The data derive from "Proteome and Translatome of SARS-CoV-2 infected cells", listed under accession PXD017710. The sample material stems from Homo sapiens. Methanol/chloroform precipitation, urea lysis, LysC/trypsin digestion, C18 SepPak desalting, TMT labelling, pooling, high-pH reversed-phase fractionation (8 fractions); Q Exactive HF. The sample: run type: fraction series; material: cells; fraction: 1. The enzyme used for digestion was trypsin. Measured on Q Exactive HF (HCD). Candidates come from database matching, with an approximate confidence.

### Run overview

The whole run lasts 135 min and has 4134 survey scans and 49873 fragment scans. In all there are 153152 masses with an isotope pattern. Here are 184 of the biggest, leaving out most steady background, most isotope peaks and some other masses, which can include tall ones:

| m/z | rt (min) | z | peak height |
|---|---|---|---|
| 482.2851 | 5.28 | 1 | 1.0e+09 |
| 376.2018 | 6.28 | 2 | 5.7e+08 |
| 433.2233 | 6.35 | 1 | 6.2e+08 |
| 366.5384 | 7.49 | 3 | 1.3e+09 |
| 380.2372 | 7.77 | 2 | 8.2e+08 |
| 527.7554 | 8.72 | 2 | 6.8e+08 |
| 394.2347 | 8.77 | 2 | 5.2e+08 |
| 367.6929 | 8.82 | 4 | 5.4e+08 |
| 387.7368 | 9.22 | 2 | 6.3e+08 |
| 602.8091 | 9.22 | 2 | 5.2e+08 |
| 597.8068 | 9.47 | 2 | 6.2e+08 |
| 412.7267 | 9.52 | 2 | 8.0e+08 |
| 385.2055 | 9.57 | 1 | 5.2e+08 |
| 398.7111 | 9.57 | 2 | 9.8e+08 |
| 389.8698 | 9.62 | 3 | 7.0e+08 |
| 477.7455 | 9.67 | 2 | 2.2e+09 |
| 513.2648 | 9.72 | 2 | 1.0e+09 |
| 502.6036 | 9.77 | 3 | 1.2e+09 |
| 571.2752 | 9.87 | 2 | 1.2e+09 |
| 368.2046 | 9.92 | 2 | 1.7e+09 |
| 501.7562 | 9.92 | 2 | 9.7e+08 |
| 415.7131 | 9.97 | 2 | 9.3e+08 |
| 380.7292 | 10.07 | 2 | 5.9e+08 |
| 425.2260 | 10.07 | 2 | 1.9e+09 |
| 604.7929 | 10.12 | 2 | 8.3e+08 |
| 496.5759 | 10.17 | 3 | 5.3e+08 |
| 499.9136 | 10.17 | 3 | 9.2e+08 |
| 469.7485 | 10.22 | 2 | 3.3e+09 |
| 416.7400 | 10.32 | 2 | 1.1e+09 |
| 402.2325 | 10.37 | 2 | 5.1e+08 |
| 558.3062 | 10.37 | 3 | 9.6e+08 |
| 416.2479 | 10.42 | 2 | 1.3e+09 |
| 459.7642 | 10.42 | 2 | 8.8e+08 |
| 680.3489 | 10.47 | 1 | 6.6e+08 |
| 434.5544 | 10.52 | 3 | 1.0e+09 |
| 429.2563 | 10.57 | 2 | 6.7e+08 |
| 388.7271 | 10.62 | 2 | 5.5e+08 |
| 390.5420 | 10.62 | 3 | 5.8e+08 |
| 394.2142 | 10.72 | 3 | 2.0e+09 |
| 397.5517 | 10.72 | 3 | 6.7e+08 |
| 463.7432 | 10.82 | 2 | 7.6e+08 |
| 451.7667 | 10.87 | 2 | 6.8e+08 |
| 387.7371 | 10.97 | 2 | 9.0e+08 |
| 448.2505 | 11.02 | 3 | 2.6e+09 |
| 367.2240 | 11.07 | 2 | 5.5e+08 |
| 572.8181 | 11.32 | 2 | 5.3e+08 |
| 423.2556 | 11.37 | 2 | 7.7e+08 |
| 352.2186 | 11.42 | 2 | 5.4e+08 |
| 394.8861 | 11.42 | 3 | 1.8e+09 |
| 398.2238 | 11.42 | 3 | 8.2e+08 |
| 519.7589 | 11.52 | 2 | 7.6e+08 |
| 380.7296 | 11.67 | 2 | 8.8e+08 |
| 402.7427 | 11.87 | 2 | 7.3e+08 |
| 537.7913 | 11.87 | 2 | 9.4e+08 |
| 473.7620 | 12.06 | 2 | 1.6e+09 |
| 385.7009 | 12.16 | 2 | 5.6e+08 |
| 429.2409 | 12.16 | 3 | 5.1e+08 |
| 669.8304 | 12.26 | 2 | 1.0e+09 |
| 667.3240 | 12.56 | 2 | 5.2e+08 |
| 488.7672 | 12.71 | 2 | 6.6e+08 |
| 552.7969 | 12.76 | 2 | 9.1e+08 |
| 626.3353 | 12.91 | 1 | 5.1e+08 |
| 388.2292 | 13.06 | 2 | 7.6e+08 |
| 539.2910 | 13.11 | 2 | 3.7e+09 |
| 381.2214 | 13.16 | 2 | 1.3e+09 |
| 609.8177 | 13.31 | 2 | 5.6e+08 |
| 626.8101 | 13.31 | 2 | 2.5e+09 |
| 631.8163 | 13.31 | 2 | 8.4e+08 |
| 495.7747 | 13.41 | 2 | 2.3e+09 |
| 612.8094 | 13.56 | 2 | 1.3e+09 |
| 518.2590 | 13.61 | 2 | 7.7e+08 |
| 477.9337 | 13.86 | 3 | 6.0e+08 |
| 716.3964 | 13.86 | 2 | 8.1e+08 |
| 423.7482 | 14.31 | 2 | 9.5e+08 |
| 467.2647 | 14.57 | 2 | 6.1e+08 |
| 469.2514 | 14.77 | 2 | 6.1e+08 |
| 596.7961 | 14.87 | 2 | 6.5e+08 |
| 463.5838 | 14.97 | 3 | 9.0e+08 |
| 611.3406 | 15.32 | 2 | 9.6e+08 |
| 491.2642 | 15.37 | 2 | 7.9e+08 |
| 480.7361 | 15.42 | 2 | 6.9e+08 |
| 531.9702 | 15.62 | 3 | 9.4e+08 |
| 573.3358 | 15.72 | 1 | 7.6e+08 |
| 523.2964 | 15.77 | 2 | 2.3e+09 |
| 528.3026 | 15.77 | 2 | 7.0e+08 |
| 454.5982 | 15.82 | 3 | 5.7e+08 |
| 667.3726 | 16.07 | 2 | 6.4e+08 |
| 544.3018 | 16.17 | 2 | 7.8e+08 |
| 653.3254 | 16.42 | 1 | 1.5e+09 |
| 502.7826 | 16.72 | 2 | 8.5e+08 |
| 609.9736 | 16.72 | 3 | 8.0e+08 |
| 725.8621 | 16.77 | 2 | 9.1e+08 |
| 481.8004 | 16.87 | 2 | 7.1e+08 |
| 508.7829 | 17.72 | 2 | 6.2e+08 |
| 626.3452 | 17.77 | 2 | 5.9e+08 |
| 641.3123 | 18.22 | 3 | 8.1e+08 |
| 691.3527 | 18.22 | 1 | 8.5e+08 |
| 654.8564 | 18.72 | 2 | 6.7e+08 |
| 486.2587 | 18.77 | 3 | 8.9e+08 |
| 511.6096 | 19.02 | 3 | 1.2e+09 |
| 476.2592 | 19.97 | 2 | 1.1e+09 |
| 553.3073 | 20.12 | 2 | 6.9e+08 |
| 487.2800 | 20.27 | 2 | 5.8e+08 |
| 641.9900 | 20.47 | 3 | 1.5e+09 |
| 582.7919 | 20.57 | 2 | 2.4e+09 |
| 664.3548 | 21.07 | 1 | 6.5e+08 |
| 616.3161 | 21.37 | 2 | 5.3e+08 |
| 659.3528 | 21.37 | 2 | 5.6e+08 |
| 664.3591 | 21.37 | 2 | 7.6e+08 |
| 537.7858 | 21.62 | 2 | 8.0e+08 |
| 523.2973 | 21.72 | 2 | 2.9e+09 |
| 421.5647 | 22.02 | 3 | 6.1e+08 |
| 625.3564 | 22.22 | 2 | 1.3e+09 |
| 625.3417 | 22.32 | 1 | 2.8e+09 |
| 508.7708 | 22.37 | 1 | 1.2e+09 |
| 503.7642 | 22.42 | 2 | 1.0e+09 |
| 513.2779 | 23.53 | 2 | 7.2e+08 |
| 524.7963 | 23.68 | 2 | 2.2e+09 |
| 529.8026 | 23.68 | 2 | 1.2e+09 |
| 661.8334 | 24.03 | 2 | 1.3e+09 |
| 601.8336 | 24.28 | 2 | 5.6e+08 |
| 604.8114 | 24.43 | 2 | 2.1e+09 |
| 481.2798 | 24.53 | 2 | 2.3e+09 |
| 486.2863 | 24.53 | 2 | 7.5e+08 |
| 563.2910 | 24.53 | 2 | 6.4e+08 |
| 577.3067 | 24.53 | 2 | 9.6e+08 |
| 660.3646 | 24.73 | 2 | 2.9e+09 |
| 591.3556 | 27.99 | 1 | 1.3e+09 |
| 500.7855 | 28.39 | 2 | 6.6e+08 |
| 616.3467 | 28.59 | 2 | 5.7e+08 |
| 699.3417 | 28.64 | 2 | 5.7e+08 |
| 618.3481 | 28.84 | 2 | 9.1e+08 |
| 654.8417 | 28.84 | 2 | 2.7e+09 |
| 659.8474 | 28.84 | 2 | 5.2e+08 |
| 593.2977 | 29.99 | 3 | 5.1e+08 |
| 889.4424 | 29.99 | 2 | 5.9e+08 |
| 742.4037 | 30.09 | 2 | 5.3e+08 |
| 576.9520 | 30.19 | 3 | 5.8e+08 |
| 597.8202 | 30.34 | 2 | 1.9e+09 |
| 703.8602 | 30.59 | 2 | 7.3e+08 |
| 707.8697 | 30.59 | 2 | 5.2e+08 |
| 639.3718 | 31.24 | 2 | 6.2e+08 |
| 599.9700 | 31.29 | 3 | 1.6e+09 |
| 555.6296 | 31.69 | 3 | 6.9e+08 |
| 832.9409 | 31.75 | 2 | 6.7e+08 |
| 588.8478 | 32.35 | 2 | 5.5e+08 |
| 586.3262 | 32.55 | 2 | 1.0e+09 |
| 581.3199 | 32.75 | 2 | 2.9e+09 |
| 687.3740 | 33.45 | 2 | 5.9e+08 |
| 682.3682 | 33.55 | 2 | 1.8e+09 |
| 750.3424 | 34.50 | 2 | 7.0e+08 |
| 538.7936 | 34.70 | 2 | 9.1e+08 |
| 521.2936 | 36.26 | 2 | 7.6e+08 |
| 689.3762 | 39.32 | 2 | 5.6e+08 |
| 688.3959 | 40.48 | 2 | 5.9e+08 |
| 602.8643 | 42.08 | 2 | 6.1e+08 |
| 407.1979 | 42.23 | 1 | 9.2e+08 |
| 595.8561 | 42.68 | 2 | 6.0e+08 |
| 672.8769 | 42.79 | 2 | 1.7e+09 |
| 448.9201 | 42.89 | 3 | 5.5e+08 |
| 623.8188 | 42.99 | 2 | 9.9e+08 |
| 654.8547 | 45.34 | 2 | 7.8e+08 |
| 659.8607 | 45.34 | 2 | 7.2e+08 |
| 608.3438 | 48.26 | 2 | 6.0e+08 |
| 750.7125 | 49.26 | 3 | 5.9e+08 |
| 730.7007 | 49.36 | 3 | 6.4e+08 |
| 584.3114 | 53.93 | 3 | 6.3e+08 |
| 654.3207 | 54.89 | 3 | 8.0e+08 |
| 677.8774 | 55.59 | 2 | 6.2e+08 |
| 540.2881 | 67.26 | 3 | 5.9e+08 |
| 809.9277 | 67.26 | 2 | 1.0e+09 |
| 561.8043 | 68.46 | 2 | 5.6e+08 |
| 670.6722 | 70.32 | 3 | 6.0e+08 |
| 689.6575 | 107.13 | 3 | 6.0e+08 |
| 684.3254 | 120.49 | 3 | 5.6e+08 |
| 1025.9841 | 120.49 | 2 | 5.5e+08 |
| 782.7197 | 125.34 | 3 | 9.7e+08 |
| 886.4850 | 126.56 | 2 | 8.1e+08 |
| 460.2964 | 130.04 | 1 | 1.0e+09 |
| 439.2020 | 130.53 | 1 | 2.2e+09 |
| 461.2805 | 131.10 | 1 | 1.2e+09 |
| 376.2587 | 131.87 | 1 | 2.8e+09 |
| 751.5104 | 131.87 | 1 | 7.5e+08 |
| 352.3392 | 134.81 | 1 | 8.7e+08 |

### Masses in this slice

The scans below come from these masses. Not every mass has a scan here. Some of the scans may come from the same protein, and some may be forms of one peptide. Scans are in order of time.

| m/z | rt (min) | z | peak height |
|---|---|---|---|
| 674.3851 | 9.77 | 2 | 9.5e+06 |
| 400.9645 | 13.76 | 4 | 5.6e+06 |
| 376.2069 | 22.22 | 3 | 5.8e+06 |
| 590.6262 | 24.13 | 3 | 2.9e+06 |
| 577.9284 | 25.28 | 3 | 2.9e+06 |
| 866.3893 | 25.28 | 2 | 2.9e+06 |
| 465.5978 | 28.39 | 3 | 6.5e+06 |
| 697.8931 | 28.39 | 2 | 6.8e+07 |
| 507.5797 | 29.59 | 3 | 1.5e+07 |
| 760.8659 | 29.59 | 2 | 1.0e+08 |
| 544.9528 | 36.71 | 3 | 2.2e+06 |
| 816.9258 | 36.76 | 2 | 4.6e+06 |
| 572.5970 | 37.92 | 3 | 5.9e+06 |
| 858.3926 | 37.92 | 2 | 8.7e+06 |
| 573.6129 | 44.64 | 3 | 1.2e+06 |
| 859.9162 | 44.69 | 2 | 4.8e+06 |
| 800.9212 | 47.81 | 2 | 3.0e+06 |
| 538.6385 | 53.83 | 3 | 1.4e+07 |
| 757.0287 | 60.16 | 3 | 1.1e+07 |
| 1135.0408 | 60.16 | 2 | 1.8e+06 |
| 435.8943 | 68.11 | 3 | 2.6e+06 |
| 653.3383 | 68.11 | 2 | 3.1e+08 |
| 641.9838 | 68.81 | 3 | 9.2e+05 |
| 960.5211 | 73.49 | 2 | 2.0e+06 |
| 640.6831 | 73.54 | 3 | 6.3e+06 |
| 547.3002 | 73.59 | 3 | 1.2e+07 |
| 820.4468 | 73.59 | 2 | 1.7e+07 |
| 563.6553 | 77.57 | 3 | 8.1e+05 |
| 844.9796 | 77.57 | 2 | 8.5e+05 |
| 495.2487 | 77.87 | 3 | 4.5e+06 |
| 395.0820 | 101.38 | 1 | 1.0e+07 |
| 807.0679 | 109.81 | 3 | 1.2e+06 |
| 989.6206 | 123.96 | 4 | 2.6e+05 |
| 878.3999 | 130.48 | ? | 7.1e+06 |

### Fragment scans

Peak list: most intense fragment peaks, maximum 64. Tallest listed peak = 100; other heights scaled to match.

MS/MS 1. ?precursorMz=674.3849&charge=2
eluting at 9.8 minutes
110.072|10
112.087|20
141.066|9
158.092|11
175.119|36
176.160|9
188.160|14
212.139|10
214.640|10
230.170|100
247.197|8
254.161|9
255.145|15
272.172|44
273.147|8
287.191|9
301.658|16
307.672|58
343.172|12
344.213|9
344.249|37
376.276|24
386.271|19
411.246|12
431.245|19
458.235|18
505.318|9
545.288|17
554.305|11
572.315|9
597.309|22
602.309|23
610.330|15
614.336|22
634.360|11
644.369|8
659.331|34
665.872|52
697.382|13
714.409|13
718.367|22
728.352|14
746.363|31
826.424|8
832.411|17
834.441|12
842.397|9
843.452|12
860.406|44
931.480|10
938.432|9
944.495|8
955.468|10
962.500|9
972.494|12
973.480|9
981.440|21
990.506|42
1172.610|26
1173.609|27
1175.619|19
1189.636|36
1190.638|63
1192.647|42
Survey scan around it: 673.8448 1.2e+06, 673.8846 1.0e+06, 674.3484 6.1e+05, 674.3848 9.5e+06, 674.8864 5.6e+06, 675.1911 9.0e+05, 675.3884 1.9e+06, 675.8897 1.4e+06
Sequences that fit:
  (+229.16)-RQAEEEK(+229.16), confident
What each peak is: 230.170 (whole tag) | 665.872 (parent-NH3^2) | 376.276 (y1) | 112.087 (immonium R-NH3) | 386.271 (b1) | 714.409 (b4) | 697.382 (b4-NH3) | 843.452 (b5) | 972.494 (b6) | 834.441 (y5) | 634.360 (y3) | 955.468 (b6-NH3) | 505.318 (y2) | 962.500 (y6) | 826.424 (b5-NH3) | 944.495 (y6-H2O)

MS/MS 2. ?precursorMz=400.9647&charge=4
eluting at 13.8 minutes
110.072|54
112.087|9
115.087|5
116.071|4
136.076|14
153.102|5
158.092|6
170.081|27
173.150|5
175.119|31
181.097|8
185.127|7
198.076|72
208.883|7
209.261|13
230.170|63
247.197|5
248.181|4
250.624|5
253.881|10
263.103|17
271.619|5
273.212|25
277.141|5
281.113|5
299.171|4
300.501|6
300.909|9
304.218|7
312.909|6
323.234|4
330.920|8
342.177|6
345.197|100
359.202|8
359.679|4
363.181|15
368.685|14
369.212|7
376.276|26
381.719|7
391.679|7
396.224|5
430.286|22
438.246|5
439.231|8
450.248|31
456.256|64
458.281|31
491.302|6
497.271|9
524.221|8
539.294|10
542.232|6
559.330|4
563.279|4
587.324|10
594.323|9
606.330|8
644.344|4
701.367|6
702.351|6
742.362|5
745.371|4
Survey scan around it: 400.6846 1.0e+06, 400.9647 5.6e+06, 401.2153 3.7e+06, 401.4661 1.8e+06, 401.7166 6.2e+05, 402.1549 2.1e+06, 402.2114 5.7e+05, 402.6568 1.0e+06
Sequences that fit:
  (+229.16)-DLEDHRDDK(+229.16), confident
What each peak is: 345.197 (b1) | 230.170 (whole tag) | 110.072 (immonium H) | 458.281 (b2) | 450.248 (y5^2) | 376.276 (y1) | 430.286 (a2) | 587.324 (b3) | 112.087 (immonium R-NH3) | 606.330 (y3) | 524.221 (int(DHRD)) | 381.719 (y4^2) | 491.302 (y2) | 702.351 (b4) | 300.501 (y5^3) | 559.330 (a3) | 563.279 (y7-H2O^2)

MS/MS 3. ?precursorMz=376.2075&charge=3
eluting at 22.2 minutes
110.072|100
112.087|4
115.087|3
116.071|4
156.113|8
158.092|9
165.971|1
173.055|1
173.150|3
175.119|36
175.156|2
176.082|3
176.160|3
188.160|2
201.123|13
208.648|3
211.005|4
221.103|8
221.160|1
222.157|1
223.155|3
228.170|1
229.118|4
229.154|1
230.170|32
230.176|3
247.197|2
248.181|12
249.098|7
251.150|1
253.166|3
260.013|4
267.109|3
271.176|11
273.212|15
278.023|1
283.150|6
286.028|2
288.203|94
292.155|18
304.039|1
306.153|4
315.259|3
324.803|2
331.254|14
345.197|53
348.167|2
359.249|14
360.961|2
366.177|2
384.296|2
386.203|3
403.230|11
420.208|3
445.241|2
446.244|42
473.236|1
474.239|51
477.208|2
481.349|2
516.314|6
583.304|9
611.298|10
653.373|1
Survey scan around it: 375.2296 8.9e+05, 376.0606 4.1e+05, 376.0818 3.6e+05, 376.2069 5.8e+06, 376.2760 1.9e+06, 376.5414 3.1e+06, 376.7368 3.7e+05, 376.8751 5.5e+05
Sequences that fit:
  (+229.16)-DEHLDIR, confident
What each peak is: 110.072 (immonium H) | 288.203 (y2) | 345.197 (b1) | 474.239 (b2) | 446.244 (a2) | 175.119 (y1) | 230.170 (whole tag) | 201.123 (int(LD-CO)) | 403.230 (y3) | 271.176 (y2-NH3) | 611.298 (b3) | 158.092 (y1-NH3) | 583.304 (a3) | 249.098 (int(EH-H2O)) | 516.314 (y4) | 306.153 (b3^2) | 229.118 (int(LD)) | 112.087 (immonium R-NH3) | 420.208 (b5^2) | 386.203 (y3-NH3) | 223.155 (int(HL-CO)) | 267.109 (int(EH)) | 366.177 (int(HLD)) | 653.373 (y5) | 251.150 (int(HL))

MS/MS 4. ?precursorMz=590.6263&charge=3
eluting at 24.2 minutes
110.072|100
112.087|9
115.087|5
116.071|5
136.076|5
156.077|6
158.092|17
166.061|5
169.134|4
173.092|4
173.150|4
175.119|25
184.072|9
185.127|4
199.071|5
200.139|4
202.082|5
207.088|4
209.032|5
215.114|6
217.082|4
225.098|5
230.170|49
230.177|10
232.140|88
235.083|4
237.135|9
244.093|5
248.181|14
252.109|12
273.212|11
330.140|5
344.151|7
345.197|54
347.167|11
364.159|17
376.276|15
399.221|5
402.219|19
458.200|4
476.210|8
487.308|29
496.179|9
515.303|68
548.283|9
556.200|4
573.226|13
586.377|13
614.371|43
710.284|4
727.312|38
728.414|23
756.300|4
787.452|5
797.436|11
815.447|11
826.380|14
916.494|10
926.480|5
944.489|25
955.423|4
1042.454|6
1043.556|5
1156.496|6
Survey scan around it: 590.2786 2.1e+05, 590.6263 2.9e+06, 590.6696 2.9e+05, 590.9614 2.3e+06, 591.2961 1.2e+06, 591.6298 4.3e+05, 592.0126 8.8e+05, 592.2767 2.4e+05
Sequences that fit:
  (+229.16)-N(+0.98)GLVNSEVHNEDGR, confident
What each peak is: 110.072 (immonium H) | 232.140 (y2) | 515.303 (b3) | 345.197 (b1) | 230.170 (whole tag) | 614.371 (b4) | 727.312 (y6) | 487.308 (a3) | 175.119 (y1) | 944.489 (b7) | 728.414 (b5) | 402.219 (b2) | 158.092 (y1-NH3) | 364.159 (y6^2) | 826.380 (y7) | 573.226 (y5-NH3) | 586.377 (a4) | 252.109 (int(HN)) | 815.447 (b6) | 797.436 (b6-H2O) | 347.167 (y3) | 916.494 (a7) | 112.087 (immonium R-NH3) | 184.072 (int(NS-H2O)) | 237.135 (int(VH)) | 496.179 (int(HNED)) | 476.210 (y4) | 215.114 (y2-NH3) | 1042.454 (y9) | 1156.496 (y10) | 199.071 (int(SE-H2O)) | 244.093 (int(NE)) | 1043.556 (b8) | 787.452 (a6) | 202.082 (int(NS)) | 330.140 (y3-NH3) | 926.480 (b7-H2O) | 217.082 (int(SE)) | 955.423 (y8) | 458.200 (y4-H2O) | 710.284 (y6-NH3)

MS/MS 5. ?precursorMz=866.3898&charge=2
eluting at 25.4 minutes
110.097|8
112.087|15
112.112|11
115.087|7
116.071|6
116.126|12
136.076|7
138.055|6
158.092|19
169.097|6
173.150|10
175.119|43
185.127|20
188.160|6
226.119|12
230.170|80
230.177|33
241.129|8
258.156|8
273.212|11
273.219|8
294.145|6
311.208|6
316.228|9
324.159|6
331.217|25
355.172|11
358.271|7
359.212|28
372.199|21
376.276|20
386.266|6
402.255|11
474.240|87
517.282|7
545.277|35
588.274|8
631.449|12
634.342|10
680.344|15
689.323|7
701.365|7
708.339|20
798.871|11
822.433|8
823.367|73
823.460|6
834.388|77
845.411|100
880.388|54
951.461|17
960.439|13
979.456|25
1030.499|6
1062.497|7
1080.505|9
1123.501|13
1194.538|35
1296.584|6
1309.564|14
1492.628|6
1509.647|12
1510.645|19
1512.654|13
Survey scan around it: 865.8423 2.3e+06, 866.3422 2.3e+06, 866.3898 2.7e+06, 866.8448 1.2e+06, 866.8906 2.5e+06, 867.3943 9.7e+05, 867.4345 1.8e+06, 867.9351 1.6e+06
Sequences that fit:
  (+229.16)-EDAYDGVTSENM(+15.99)R, confident
What each peak is: 845.411 (y8-CH4SO) | 474.240 (b2) | 230.170 (whole tag) | 834.388 (parent-CH4SO^2) | 823.367 (b5) | 880.388 (b6) | 175.119 (y1) | 545.277 (b3) | 1194.538 (y11-CH4SO) | 359.212 (b1) | 979.456 (b7) | 331.217 (a1) | 372.199 (y3-CH4SO) | 708.339 (b4) | 158.092 (y1-NH3) | 951.461 (a7) | 112.087 (immonium R-NH3) | 680.344 (a4) | 1309.564 (y12-CH4SO) | 960.439 (y9-CH4SO) | 1123.501 (y10-CH4SO) | 1080.505 (b8) | 588.274 (y5-CH4SO) | 258.156 (y2-CH4SO) | 136.076 (immonium Y) | 689.323 (y6-CH4SO) | 1062.497 (b8-H2O) | 517.282 (a3) | 1296.584 (b10)

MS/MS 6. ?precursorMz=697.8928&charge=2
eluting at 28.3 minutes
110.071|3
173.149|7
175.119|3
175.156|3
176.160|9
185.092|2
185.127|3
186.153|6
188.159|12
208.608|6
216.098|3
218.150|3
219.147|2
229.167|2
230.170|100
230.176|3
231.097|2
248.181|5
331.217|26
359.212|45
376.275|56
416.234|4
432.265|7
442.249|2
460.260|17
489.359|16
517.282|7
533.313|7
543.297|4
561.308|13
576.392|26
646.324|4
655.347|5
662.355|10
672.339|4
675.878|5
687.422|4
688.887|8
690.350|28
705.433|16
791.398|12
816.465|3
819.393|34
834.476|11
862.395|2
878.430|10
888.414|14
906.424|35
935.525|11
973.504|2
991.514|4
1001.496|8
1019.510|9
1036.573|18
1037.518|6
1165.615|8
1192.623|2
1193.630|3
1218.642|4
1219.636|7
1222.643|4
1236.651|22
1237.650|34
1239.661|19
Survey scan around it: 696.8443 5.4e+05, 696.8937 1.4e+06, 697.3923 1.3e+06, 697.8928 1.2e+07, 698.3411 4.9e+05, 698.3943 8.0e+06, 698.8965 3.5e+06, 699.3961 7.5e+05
Sequences that fit:
  (+229.16)-ETTEESIK(+229.16), confident
What each peak is: 230.170 (whole tag) | 376.275 (y1) | 359.212 (b1) | 906.424 (b6) | 819.393 (b5) | 690.350 (b4) | 576.392 (y3) | 331.217 (a1) | 1036.573 (y7) | 460.260 (b2) | 705.433 (y4) | 489.359 (y2) | 888.414 (b6-H2O) | 561.308 (b3) | 791.398 (a5) | 834.476 (y5) | 935.525 (y6) | 662.355 (a4) | 878.430 (a6) | 1019.510 (b7) | 688.887 (parent-H2O^2) | 1001.496 (b7-H2O) | 432.265 (a2) | 533.313 (a3) | 991.514 (a7) | 672.339 (b4-H2O) | 543.297 (b3-H2O) | 687.422 (y4-H2O) | 816.465 (y5-H2O) | 442.249 (b2-H2O) | 231.097 (int(TE))

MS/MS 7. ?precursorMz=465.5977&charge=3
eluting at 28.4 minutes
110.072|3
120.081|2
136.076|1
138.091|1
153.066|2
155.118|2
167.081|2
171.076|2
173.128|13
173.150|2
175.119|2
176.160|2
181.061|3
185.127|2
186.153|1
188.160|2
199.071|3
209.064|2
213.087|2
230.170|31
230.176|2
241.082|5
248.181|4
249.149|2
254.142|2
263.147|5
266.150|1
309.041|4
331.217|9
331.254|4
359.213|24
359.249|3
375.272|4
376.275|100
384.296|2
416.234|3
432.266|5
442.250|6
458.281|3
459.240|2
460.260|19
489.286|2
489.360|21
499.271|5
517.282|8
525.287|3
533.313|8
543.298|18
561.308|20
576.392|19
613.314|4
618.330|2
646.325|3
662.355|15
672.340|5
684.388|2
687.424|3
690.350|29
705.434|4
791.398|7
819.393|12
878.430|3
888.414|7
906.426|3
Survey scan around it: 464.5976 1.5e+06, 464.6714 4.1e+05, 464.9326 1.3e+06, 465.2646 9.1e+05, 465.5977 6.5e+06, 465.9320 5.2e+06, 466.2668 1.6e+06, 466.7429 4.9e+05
Same neutral mass as scan 6, at another charge and at about the same time. The peaks in common include that scan's b3, b4, b5, b6, y1, y2, y3 and y4.
Sequences that fit:
  (+229.16)-ETTEESIK(+229.16), confident
What each peak is: 376.275 (y1) | 230.170 (whole tag) | 690.350 (b4) | 359.213 (b1) | 489.360 (y2) | 561.308 (b3) | 460.260 (b2) | 576.392 (y3) | 543.298 (b3-H2O) | 662.355 (a4) | 819.393 (b5) | 331.217 (a1) | 533.313 (a3) | 888.414 (b6-H2O) | 791.398 (a5) | 442.250 (b2-H2O) | 432.266 (a2) | 672.340 (b4-H2O) | 705.434 (y4) | 687.424 (y4-H2O) | 359.249 (y1-NH3) | 906.426 (b6) | 878.430 (a6)

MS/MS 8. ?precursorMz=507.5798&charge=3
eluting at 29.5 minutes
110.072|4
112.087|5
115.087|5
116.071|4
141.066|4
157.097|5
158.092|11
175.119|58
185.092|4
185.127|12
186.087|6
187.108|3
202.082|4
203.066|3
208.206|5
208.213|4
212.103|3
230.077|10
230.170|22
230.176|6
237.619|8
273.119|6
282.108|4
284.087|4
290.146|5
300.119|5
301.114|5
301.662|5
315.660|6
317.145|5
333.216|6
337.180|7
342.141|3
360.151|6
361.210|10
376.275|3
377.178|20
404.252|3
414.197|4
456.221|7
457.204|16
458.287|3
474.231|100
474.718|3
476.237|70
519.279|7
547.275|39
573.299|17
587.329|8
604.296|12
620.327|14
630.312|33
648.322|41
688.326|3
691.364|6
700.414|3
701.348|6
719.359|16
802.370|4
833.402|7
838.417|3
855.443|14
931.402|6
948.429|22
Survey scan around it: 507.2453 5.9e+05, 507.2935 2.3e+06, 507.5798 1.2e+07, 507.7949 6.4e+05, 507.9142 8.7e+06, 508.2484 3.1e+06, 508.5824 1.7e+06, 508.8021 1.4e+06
Sequences that fit:
  (+229.16)-MDATANDVPSDR, confident
What each peak is: 474.231 (y4) | 476.237 (b2) | 175.119 (y1) | 648.322 (b4) | 547.275 (b3) | 630.312 (b4-H2O) | 230.170 (whole tag) | 948.429 (b7) | 377.178 (y3) | 573.299 (y5) | 719.359 (b5) | 457.204 (y4-NH3) | 620.327 (a4) | 158.092 (y1-NH3) | 361.210 (b1) | 230.077 (int(ND)) | 237.619 (y4^2) | 833.402 (b6) | 519.279 (a3) | 456.221 (y4-H2O) | 360.151 (y3-NH3) | 701.348 (b5-H2O) | 186.087 (int(AN)) | 273.119 (y2-NH3) | 691.364 (a5) | 931.402 (b7-NH3) | 333.216 (a1) | 112.087 (immonium R-NH3) | 290.146 (y2) | 157.097 (int(PS-CO)) | 301.114 (int(AND)) | 300.119 (int(PSD)) | 185.092 (int(PS)) | 202.082 (int(ND-CO)) | 802.370 (y7) | 282.108 (int(PSD-H2O)) | 688.326 (y6) | 203.066 (int(SD))

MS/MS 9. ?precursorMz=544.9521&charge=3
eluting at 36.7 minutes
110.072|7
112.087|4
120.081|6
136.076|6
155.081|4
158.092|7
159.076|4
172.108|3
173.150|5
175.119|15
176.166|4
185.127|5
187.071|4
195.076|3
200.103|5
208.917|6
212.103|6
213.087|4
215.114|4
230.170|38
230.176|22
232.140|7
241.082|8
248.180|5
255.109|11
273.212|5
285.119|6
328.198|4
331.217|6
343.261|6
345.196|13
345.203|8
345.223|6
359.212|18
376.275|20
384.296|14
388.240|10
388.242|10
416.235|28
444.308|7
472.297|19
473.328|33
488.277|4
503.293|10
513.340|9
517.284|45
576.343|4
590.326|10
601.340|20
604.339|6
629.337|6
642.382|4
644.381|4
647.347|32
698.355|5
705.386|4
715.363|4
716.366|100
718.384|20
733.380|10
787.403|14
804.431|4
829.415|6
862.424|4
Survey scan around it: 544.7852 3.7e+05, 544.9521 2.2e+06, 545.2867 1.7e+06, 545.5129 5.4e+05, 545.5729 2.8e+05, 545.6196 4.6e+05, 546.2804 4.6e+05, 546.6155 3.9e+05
Sequences that fit:
  (+229.16)-ELEDAQAGSGTIGR, confident
What each peak is: 716.366 (b4) | 230.170 (whole tag) | 647.347 (y7) | 601.340 (b3) | 718.384 (y8) | 472.297 (b2) | 359.212 (b1) | 175.119 (y1) | 787.403 (b5) | 503.293 (y5) | 590.326 (y6) | 158.092 (y1-NH3) | 232.140 (y2) | 331.217 (a1) | 629.337 (y7-H2O) | 829.415 (y9-NH3) | 345.223 (y3) | 200.103 (int(AQ)) | 698.355 (b4-H2O) | 159.076 (int(GT)) | 215.114 (y2-NH3) | 187.071 (int(DA)) | 112.087 (immonium R-NH3) | 328.198 (y3-NH3) | 172.108 (int(AQ-CO))

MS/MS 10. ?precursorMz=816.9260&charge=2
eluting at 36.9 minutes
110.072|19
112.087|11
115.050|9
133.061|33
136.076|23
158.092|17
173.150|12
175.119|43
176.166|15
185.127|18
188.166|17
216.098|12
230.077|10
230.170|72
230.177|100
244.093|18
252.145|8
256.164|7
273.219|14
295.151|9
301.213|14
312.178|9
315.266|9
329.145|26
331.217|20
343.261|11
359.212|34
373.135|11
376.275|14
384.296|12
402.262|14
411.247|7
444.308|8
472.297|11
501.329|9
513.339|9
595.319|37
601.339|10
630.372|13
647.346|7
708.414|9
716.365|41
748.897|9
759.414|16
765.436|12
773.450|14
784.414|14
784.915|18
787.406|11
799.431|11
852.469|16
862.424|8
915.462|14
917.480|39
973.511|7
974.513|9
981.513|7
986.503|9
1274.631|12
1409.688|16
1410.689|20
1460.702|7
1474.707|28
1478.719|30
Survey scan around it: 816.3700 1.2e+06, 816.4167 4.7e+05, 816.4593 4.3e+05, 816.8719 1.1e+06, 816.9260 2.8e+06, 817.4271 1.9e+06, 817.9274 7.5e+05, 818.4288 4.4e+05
Same neutral mass as scan 9, at another charge and at about the same time. The peaks in common include scan 9's b1, b2, b3, b4, b5, y1 and y7.
Sequences that fit:
  (+229.16)-ELEDAQAGSGTIGR, confident
What each peak is: 230.170 (whole tag) | 175.119 (y1) | 716.365 (b4) | 917.480 (y10) | 359.212 (b1) | 331.217 (a1) | 158.092 (y1-NH3) | 759.414 (a5) | 915.462 (b6) | 216.098 (int(AGS)) | 1274.631 (y13) | 112.087 (immonium R-NH3) | 787.406 (b5) | 472.297 (b2) | 601.339 (b3) | 986.503 (b7) | 647.346 (y7)

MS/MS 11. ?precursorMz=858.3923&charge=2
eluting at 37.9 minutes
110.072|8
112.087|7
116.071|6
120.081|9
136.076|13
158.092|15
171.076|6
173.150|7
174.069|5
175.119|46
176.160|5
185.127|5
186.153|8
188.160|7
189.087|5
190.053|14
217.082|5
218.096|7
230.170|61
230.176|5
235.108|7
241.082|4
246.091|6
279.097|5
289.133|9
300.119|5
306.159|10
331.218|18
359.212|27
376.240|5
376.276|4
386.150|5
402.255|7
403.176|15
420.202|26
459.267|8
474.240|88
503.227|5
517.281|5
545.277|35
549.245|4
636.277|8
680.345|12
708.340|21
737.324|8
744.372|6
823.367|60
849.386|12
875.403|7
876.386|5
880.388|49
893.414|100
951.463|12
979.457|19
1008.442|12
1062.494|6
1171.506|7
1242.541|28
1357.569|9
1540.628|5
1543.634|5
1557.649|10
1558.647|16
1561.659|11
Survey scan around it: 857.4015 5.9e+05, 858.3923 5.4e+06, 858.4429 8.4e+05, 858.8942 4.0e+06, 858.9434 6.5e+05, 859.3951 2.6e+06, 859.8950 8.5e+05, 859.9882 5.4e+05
Against scan 5, the neutral mass is about 16.00 Da lighter. The peaks in common include that scan's b1, b2, b3, b4, b5, b6, b7 and y1.
Sequences that fit:
  (+229.16)-EDAYDGVTSENMR, confident
What each peak is: 893.414 (y8) | 474.240 (b2) | 230.170 (whole tag) | 823.367 (b5) | 880.388 (b6) | 175.119 (y1) | 545.277 (b3) | 1242.541 (y11) | 359.212 (b1) | 420.202 (y3) | 708.340 (b4) | 979.457 (b7) | 331.218 (a1) | 158.092 (y1-NH3) | 403.176 (y3-NH3) | 136.076 (immonium Y) | 951.463 (a7) | 680.345 (a4) | 1008.442 (y9) | 849.386 (parent-H2O^2) | 306.159 (y2) | 289.133 (y2-NH3) | 1357.569 (y12) | 737.324 (y6) | 636.277 (y5) | 1171.506 (y10) | 875.403 (y8-H2O) | 112.087 (immonium R-NH3) | 218.096 (int(NM-CO)) | 235.108 (int(AY)) | 171.076 (int(TS-H2O)) | 246.091 (int(NM)) | 1062.494 (b8-H2O) | 217.082 (int(SE)) | 876.386 (y8-NH3) | 517.281 (a3) | 279.097 (int(YD)) | 189.087 (int(TS)) | 549.245 (y4)

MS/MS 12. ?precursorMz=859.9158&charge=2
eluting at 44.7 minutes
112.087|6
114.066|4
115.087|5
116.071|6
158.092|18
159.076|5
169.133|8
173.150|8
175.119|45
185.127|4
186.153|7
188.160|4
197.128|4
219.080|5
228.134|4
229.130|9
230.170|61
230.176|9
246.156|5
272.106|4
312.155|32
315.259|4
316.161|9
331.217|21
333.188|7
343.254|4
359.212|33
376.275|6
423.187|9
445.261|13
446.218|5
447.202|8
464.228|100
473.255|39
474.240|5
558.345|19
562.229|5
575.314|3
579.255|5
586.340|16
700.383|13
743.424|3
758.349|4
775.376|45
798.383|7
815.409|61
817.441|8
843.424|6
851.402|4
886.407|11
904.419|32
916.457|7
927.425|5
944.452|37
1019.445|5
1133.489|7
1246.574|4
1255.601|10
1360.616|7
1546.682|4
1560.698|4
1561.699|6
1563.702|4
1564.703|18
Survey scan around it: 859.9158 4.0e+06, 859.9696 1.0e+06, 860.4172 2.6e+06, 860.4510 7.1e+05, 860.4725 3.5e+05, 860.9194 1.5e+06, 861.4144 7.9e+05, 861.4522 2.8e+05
Sequences that fit:
  (+229.16)-ENINDEPVDMSAR, confident
What each peak is: 464.228 (y4) | 230.170 (whole tag) | 815.409 (b5) | 175.119 (y1) | 775.376 (y7) | 473.255 (b2) | 944.452 (b6) | 359.212 (b1) | 904.419 (y8) | 312.155 (int(PVD)) | 331.217 (a1) | 558.345 (a3) | 158.092 (y1-NH3) | 586.340 (b3) | 700.383 (b4) | 445.261 (a2) | 886.407 (y8-H2O) | 1255.601 (b9) | 316.161 (y3-NH3) | 229.130 (y2-NH3) | 169.133 (int(PV-CO)) | 447.202 (y4-NH3) | 916.457 (a6) | 1360.616 (y12) | 333.188 (y3) | 1133.489 (y10) | 798.383 (b5-NH3) | 112.087 (immonium R-NH3) | 246.156 (y2) | 927.425 (b6-NH3) | 159.076 (int(SA)) | 446.218 (y4-H2O) | 562.229 (y5-NH3) | 579.255 (y5) | 1019.445 (y9) | 219.080 (int(MS)) | 758.349 (y7-NH3) | 197.128 (int(PV)) | 851.402 (parent-NH3^2) | 228.134 (int(NI)) | 1246.574 (y11)

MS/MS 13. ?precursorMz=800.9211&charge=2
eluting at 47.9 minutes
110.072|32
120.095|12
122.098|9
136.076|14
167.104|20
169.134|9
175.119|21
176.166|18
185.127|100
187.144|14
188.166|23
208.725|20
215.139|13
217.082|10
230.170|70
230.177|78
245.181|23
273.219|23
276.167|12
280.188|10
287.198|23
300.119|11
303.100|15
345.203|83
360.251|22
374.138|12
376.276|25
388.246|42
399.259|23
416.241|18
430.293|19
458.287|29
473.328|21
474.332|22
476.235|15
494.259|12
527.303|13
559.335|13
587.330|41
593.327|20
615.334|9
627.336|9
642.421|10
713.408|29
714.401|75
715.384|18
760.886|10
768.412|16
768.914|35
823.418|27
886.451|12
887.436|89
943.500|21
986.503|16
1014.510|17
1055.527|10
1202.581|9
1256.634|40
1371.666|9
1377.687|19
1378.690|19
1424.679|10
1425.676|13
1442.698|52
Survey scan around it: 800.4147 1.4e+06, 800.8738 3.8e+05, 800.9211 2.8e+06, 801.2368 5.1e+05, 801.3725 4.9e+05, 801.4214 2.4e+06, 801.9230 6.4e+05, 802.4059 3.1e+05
The same neutral mass as scan 2, in a different charge state, but 34 min later. Recurring here: scan 2's b1, b2, b3 and y1.
Sequences that fit:
  (+229.16)-DLEDHRDDK(+229.16), leaning
What each peak is: 345.203 (b1) | 230.170 (whole tag) | 587.330 (b3) | 1256.634 (y8) | 110.072 (immonium H) | 458.287 (b2) | 376.276 (y1) | 430.293 (a2) | 1014.510 (y6) | 559.335 (a3)

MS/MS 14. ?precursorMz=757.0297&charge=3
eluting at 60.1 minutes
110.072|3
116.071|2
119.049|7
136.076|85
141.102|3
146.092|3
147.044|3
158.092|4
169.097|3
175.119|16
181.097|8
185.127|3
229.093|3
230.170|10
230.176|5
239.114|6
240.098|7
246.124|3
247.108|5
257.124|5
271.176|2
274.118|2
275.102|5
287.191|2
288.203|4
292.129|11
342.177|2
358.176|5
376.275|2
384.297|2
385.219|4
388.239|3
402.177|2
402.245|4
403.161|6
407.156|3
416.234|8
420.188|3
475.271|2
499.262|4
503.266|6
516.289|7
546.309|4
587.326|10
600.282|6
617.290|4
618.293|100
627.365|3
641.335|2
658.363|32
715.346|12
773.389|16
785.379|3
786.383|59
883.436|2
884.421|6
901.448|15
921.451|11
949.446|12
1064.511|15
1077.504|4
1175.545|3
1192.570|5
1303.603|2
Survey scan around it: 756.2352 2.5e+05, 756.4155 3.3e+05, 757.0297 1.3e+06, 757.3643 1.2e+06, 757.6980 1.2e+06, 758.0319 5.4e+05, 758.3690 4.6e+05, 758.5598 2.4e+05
Sequences that fit:
  (+229.16)-GESDPAYQQYQDAANNLR, confident
What each peak is: 618.293 (b4) | 136.076 (immonium Y) | 786.383 (b6) | 658.363 (y6) | 773.389 (y7) | 175.119 (y1) | 901.448 (y8) | 1064.511 (y9) | 715.346 (b5) | 949.446 (b7) | 292.129 (int(YQ)) | 921.451 (a7) | 230.170 (whole tag) | 587.326 (y5) | 416.234 (b2) | 516.289 (y4) | 884.421 (y8-NH3) | 600.282 (b4-H2O) | 503.266 (b3) | 1192.570 (y10) | 257.124 (int(QQ)) | 158.092 (y1-NH3) | 1077.504 (b8) | 288.203 (y2) | 402.245 (y3) | 499.262 (y4-NH3) | 385.219 (y3-NH3) | 1175.545 (y10-NH3) | 169.097 (int(PA)) | 388.239 (a2) | 141.102 (int(PA-CO)) | 420.188 (int(YQQ)) | 407.156 (int(YQD)) | 229.093 (int(NN)) | 475.271 (a3) | 1303.603 (y11-NH3) | 641.335 (y6-NH3) | 271.176 (y2-NH3) | 883.436 (y8-H2O) | 342.177 (int(NNL)) | 287.191 (b1)

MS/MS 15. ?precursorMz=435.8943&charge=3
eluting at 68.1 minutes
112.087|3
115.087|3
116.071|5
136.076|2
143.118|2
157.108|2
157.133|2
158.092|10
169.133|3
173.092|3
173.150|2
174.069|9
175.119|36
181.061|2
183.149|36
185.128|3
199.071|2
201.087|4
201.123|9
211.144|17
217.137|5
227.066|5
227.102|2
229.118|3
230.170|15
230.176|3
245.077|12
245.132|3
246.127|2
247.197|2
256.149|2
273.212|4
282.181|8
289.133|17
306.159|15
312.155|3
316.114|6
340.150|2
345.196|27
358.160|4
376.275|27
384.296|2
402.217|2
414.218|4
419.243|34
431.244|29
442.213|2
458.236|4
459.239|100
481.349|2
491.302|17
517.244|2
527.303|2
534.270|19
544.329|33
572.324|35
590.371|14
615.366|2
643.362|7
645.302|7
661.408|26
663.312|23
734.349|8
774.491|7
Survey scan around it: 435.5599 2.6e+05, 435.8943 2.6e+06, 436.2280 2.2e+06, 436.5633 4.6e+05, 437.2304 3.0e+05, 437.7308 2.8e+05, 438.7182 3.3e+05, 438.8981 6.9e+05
Sequences that fit:
  (+229.16)-DNLAEDIMR, confident
What each peak is: 459.239 (b2) | 175.119 (y1) | 572.324 (b3) | 419.243 (y3) | 544.329 (a3) | 431.244 (a2) | 345.196 (b1) | 663.312 (y5) | 534.270 (y4) | 289.133 (y2-NH3) | 306.159 (y2) | 230.170 (whole tag) | 245.077 (int(ED)) | 158.092 (y1-NH3) | 201.123 (int(DI-CO)) | 734.349 (y6) | 643.362 (b4) | 645.302 (y5-H2O) | 316.114 (int(AED)) | 217.137 (int(IM-CO)) | 227.066 (int(ED-H2O)) | 201.087 (int(AE)) | 358.160 (int(EDI)) | 173.092 (int(AE-CO)) | 112.087 (immonium R-NH3) | 229.118 (int(DI)) | 185.128 (int(LA)) | 245.132 (int(IM)) | 615.366 (a4) | 517.244 (y4-NH3) | 402.217 (y3-NH3) | 340.150 (int(EDI-H2O)) | 442.213 (b2-NH3) | 157.133 (int(LA-CO)) | 157.108 (y1-H2O)

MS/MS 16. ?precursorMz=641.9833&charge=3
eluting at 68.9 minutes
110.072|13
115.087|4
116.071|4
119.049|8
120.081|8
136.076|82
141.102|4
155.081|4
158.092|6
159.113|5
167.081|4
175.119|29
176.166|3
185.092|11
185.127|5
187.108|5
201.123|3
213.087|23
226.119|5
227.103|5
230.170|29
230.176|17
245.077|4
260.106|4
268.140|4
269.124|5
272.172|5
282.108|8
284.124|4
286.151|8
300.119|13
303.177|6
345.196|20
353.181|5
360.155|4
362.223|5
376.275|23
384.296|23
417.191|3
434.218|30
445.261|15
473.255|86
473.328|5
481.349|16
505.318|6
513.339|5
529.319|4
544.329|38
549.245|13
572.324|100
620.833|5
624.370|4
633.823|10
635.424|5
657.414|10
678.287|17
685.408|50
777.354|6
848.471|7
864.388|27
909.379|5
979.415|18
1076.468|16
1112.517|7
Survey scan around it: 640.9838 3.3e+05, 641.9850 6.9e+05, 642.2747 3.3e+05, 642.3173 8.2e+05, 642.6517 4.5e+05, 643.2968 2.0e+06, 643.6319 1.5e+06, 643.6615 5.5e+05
Sequences that fit:
  (+229.16)-DQVIYPDSVEDMQR, confident
What each peak is: 572.324 (b3) | 473.255 (b2) | 136.076 (immonium Y) | 685.408 (b4) | 544.329 (a3) | 434.218 (y3) | 175.119 (y1) | 230.170 (whole tag) | 864.388 (y7) | 213.087 (int(PD)) | 345.196 (b1) | 979.415 (y8) | 678.287 (y5) | 1076.468 (y9) | 445.261 (a2) | 300.119 (int(PDS)) | 549.245 (y4) | 185.092 (int(PD-CO)) | 657.414 (a4) | 286.151 (y2-NH3) | 282.108 (int(PDS-H2O)) | 848.471 (b5) | 158.092 (y1-NH3) | 303.177 (y2) | 777.354 (y6) | 159.113 (int(SV-CO)) | 187.108 (int(SV)) | 260.106 (int(MQ)) | 245.077 (int(ED)) | 417.191 (y3-NH3)

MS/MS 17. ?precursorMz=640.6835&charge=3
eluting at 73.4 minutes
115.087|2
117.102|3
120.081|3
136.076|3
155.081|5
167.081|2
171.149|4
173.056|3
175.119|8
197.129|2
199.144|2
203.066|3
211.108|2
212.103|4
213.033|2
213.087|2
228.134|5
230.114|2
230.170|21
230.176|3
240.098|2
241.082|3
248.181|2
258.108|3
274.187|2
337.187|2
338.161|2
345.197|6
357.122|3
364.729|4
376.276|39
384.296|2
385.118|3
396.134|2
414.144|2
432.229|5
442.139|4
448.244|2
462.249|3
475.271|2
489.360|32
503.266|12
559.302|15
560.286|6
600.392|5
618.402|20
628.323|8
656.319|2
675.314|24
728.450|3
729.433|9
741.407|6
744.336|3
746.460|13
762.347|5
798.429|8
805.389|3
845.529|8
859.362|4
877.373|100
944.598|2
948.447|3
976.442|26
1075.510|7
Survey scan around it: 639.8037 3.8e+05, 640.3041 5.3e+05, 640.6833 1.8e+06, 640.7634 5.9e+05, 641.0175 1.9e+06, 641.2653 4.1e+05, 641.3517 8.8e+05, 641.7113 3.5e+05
Sequences that fit:
  (+229.16)-DSAGDSDVVVQELK(+229.16), confident
What each peak is: 877.373 (b7) | 376.276 (y1) | 489.360 (y2) | 976.442 (b8) | 675.314 (b5) | 230.170 (whole tag) | 618.402 (y3) | 746.460 (y4) | 503.266 (b3) | 729.433 (y4-NH3) | 845.529 (y5) | 1075.510 (b9) | 560.286 (b4) | 345.197 (b1) | 228.134 (int(VQ)) | 600.392 (y3-H2O) | 432.229 (b2) | 762.347 (b6) | 859.362 (b7-H2O) | 364.729 (y4-H2O^2) | 171.149 (int(VV-CO)) | 948.447 (a8) | 728.450 (y4-H2O) | 258.108 (int(QE)) | 744.336 (b6-H2O) | 203.066 (int(DS)) | 173.056 (int(GD)) | 240.098 (int(QE-H2O)) | 199.144 (int(VV)) | 944.598 (y6) | 230.114 (int(QE-CO)) | 475.271 (a3)

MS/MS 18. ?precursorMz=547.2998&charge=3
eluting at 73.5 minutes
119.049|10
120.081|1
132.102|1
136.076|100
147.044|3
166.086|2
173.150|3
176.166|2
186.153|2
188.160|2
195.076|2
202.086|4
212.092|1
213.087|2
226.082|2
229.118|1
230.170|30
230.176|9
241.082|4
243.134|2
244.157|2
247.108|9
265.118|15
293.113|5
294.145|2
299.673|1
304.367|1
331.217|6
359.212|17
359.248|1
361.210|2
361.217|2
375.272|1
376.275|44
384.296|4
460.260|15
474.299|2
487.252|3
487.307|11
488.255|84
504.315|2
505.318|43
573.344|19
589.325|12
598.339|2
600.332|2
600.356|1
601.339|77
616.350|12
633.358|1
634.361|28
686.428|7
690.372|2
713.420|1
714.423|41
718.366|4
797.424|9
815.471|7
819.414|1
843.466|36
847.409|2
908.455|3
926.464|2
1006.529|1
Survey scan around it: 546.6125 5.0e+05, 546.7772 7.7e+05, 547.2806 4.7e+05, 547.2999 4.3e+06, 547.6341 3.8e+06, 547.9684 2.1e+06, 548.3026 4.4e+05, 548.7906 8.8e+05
Sequences that fit:
  (+229.16)-EELLEYEEK(+229.16), confident
What each peak is: 136.076 (immonium Y) | 488.255 (b2) | 601.339 (b3) | 376.275 (y1) | 505.318 (y2) | 714.423 (b4) | 843.466 (b5) | 230.170 (whole tag) | 634.361 (y3) | 573.344 (a3) | 359.212 (b1) | 460.260 (a2) | 265.118 (int(EY-CO)) | 616.350 (y3-H2O) | 487.307 (y2-H2O) | 797.424 (y4) | 815.471 (a5) | 686.428 (a4) | 331.217 (a1) | 293.113 (int(EY)) | 908.455 (y5-H2O) | 243.134 (int(EL)) | 244.157 (y2-H2O^2) | 926.464 (y5) | 359.248 (y1-NH3) | 1006.529 (b6)

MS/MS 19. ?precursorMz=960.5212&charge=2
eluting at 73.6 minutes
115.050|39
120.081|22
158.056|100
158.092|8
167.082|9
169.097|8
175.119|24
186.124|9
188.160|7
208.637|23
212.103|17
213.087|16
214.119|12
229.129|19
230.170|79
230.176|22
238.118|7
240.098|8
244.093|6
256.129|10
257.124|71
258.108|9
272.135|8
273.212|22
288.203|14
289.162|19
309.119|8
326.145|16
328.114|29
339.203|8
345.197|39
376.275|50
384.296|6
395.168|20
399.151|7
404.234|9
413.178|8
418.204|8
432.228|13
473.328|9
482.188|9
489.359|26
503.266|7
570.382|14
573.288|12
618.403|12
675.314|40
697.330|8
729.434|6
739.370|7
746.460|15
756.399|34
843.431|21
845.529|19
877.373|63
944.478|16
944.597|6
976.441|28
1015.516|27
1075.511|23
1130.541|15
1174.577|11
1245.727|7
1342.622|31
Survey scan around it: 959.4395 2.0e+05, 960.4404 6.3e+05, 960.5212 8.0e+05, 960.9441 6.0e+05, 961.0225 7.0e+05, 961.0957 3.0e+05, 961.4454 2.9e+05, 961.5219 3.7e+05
The same neutral mass as scan 17, in a different charge state and at about the same time. The peaks in common include that scan's b8, b9, y1, y2, y3, y4, y5 and y6.
Sequences that fit:
  (+229.16)-DSAGDSDVVVQELK(+229.16), confident
What each peak is: 230.170 (whole tag) | 877.373 (b7) | 376.275 (y1) | 675.314 (b5) | 345.197 (b1) | 976.441 (b8) | 489.359 (y2) | 1075.511 (b9) | 845.529 (y5) | 746.460 (y4) | 432.228 (b2) | 618.403 (y3) | 1174.577 (b10) | 404.234 (a2) | 503.266 (b3) | 1245.727 (y9) | 944.597 (y6) | 729.434 (y4-NH3) | 244.093 (int(AGD))

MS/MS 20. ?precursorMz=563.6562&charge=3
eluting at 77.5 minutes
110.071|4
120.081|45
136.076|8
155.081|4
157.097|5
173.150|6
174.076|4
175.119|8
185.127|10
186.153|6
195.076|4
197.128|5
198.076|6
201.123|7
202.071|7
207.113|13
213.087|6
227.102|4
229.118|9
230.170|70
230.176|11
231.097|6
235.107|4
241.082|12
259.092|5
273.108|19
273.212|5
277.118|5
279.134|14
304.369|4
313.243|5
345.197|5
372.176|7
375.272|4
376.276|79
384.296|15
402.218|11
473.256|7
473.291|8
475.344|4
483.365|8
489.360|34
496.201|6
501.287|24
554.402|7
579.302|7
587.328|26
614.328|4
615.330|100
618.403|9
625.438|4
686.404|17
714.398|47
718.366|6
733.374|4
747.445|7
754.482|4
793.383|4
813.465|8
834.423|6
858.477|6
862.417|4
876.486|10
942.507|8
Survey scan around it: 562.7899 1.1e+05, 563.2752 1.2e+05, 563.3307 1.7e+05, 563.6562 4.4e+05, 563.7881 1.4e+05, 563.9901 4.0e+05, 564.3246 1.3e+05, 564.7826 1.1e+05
Sequences that fit:
  (+229.16)-DGVNVVEEEIK(+229.16), confident
What each peak is: 615.330 (b4) | 376.276 (y1) | 230.170 (whole tag) | 714.398 (b5) | 489.360 (y2) | 501.287 (b3) | 686.404 (a5) | 241.082 (int(EE-H2O)) | 402.218 (b2) | 876.486 (y5) | 229.118 (int(VE)) | 618.403 (y3) | 473.291 (a3) | 813.465 (b6) | 942.507 (b7) | 201.123 (int(VE-CO)) | 372.176 (int(EEI)) | 747.445 (y4) | 231.097 (int(EE-CO)) | 858.477 (y5-H2O) | 157.097 (int(GV)) | 259.092 (int(EE)) | 345.197 (b1)

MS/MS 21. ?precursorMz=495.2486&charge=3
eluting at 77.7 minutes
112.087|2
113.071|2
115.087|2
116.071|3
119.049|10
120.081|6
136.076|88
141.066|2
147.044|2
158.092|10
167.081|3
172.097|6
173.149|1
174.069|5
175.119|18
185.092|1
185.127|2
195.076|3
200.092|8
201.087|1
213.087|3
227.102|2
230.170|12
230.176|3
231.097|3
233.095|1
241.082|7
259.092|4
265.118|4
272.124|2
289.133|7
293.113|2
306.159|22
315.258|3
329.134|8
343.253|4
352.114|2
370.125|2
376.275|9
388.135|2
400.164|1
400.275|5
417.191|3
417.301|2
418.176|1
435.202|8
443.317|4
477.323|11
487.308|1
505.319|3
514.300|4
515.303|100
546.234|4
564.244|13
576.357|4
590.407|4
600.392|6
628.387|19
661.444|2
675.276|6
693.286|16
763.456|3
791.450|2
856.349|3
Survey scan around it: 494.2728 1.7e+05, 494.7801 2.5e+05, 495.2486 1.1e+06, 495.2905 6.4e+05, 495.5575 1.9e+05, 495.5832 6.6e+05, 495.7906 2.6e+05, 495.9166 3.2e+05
Sequences that fit:
  (+229.16)-LGDLYEEEMR, confident
What each peak is: 515.303 (b3) | 136.076 (immonium Y) | 306.159 (y2) | 628.387 (b4) | 175.119 (y1) | 693.286 (y5) | 564.244 (y4) | 230.170 (whole tag) | 158.092 (y1-NH3) | 435.202 (y3) | 289.133 (y2-NH3) | 241.082 (int(EE-H2O)) | 675.276 (y5-H2O) | 600.392 (a4) | 400.275 (b2) | 259.092 (int(EE)) | 343.253 (b1) | 546.234 (y4-H2O) | 265.118 (int(YE-CO)) | 231.097 (int(EE-CO)) | 763.456 (a5) | 417.191 (y3-H2O) | 856.349 (y6) | 315.258 (a1) | 791.450 (b5) | 370.125 (int(EEE-H2O)) | 112.087 (immonium R-NH3) | 293.113 (int(YE)) | 388.135 (int(EEE)) | 487.308 (a3) | 418.176 (y3-NH3)

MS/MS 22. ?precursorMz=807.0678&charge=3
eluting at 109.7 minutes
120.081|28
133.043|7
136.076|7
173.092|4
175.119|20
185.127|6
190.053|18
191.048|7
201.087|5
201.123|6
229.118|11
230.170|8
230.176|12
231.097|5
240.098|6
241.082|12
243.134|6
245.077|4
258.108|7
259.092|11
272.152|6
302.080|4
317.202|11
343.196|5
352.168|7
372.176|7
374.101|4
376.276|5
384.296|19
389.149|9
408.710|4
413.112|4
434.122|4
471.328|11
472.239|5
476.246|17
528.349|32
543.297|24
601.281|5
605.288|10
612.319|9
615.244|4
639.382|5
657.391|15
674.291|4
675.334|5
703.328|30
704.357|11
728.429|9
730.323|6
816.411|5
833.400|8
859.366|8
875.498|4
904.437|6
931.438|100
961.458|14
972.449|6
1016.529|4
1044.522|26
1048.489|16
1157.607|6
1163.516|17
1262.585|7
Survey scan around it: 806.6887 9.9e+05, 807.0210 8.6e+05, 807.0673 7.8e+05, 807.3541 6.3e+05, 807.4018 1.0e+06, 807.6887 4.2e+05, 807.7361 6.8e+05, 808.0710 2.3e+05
Sequences that fit:
  (+229.16)-SPEC(+57.02)LDLLVDSGAEVEATER, confident
What each peak is: 931.438 (b6) | 703.328 (b4) | 1044.522 (b7) | 543.297 (b3) | 175.119 (y1) | 1163.516 (y11) | 476.246 (y4) | 1048.489 (y10) | 961.458 (y9) | 317.202 (b1) | 229.118 (int(LD)) | 704.357 (y6) | 605.288 (y5) | 389.149 (int(C(+57.02)LD)) | 230.170 (whole tag) | 833.400 (y7) | 258.108 (int(GAE)) | 1262.585 (y12) | 133.043 (immonium C(cam)) | 240.098 (int(GAE-H2O)) | 201.123 (int(LD-CO)) | 904.437 (y8) | 1157.607 (b8) | 201.087 (int(AE)) | 231.097 (int(TE)) | 816.411 (b5) | 675.334 (a4) | 615.244 (int(PEC(+57.02)LD)) | 1016.529 (a7) | 173.092 (int(AT))

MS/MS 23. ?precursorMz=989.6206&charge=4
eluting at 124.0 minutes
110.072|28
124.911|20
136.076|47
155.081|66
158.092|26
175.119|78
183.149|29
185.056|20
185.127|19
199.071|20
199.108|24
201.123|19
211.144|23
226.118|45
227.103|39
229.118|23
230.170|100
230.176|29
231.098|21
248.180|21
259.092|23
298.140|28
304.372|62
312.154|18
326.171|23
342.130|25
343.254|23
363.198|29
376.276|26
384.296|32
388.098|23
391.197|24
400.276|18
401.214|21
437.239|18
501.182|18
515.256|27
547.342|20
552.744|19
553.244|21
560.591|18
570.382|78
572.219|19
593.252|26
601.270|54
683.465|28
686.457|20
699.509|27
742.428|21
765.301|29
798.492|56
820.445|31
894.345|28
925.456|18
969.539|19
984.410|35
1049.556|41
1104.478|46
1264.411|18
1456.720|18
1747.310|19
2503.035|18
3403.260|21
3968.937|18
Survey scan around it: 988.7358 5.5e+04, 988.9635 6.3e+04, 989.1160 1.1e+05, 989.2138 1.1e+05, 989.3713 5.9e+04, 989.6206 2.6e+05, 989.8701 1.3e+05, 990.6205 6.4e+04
Sequences that fit: no peptide assigned

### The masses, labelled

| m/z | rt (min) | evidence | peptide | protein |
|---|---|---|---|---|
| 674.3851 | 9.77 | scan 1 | (+229.16)-RQAEEEK(+229.16) | USP5 |
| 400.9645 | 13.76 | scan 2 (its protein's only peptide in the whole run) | (+229.16)-DLEDHRDDK(+229.16) | EZH2 (rests on one peptide) |
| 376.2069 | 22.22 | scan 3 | (+229.16)-DEHLDIR | BLTP3A |
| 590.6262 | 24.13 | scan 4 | (+229.16)-N(+0.98)GLVNSEVHNEDGR | TMEM106B |
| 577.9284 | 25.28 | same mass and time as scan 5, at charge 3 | (+229.16)-EDAYDGVTSENM(+15.99)R | TMEM106B |
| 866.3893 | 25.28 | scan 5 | (+229.16)-EDAYDGVTSENM(+15.99)R | TMEM106B |
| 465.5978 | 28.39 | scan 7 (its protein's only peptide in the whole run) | (+229.16)-ETTEESIK(+229.16) | GDA (rests on one peptide) |
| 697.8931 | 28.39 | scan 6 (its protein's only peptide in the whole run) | (+229.16)-ETTEESIK(+229.16) | GDA (rests on one peptide) |
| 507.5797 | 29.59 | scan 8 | (+229.16)-MDATANDVPSDR | PDIA4 |
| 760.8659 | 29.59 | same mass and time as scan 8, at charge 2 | (+229.16)-MDATANDVPSDR | PDIA4 |
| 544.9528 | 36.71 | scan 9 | (+229.16)-ELEDAQAGSGTIGR | ABCD1 |
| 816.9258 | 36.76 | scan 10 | (+229.16)-ELEDAQAGSGTIGR | ABCD1 |
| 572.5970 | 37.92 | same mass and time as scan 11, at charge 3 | (+229.16)-EDAYDGVTSENMR | TMEM106B |
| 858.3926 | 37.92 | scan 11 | (+229.16)-EDAYDGVTSENMR | TMEM106B |
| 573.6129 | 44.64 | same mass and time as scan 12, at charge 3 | (+229.16)-ENINDEPVDMSAR | GATAD2B |
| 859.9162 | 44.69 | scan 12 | (+229.16)-ENINDEPVDMSAR | GATAD2B |
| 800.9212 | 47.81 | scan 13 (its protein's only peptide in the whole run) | (+229.16)-DLEDHRDDK(+229.16) (uncertain) | EZH2, if the peptide is right (rests on one peptide) |
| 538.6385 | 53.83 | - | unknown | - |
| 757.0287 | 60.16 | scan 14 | (+229.16)-GESDPAYQQYQDAANNLR | PDIA4 |
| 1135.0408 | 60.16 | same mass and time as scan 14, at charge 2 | (+229.16)-GESDPAYQQYQDAANNLR | PDIA4 |
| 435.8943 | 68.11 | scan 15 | (+229.16)-DNLAEDIMR | VIM |
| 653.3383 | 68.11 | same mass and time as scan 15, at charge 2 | (+229.16)-DNLAEDIMR | VIM |
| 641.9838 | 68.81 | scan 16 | (+229.16)-DQVIYPDSVEDMQR | ABCD1 |
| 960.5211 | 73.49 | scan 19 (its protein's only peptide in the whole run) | (+229.16)-DSAGDSDVVVQELK(+229.16) | ACSS1 (rests on one peptide) |
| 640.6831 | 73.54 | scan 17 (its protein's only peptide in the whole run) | (+229.16)-DSAGDSDVVVQELK(+229.16) | ACSS1 (rests on one peptide) |
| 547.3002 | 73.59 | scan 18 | (+229.16)-EELLEYEEK(+229.16) | USP5 |
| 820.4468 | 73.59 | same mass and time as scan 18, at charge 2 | (+229.16)-EELLEYEEK(+229.16) | USP5 |
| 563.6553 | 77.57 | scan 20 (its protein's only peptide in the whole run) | (+229.16)-DGVNVVEEEIK(+229.16) | BMP2K (rests on one peptide) |
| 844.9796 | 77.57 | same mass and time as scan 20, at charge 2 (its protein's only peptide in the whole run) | (+229.16)-DGVNVVEEEIK(+229.16) | BMP2K (rests on one peptide) |
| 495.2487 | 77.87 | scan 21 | (+229.16)-LGDLYEEEMR | VIM |
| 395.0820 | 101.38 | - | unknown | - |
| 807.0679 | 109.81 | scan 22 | (+229.16)-SPEC(+57.02)LDLLVDSGAEVEATER | NFKB2 |
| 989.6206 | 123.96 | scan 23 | unknown | - |
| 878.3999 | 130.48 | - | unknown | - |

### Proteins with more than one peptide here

- Scans 1 and 18: 2 peptides of Ubiquitin carboxyl-terminal hydrolase 5 (USP5, P45974). These scans cover residues 500-508 and 510-516 of its 858 residues.
- Scans 4, 5 and 11: 2 peptides of Transmembrane protein 106B (TMEM106B, Q9NUM4). These scans cover residues 15-41 of its 274 residues.
- Scans 8 and 14: 2 peptides of Protein disulfide-isomerase A4 (PDIA4, P13667). These scans cover residues 314-331 and 583-594 of its 645 residues.
- Scans 9, 10 and 16: 2 peptides of ATP-binding cassette sub-family D member 1 (ABCD1, P33897). These scans cover residues 439-452 and 555-568 of its 745 residues.
- Scans 15 and 21: 2 peptides of Vimentin (VIM, P08670). These scans cover residues 146-155 and 176-184 of its 466 residues.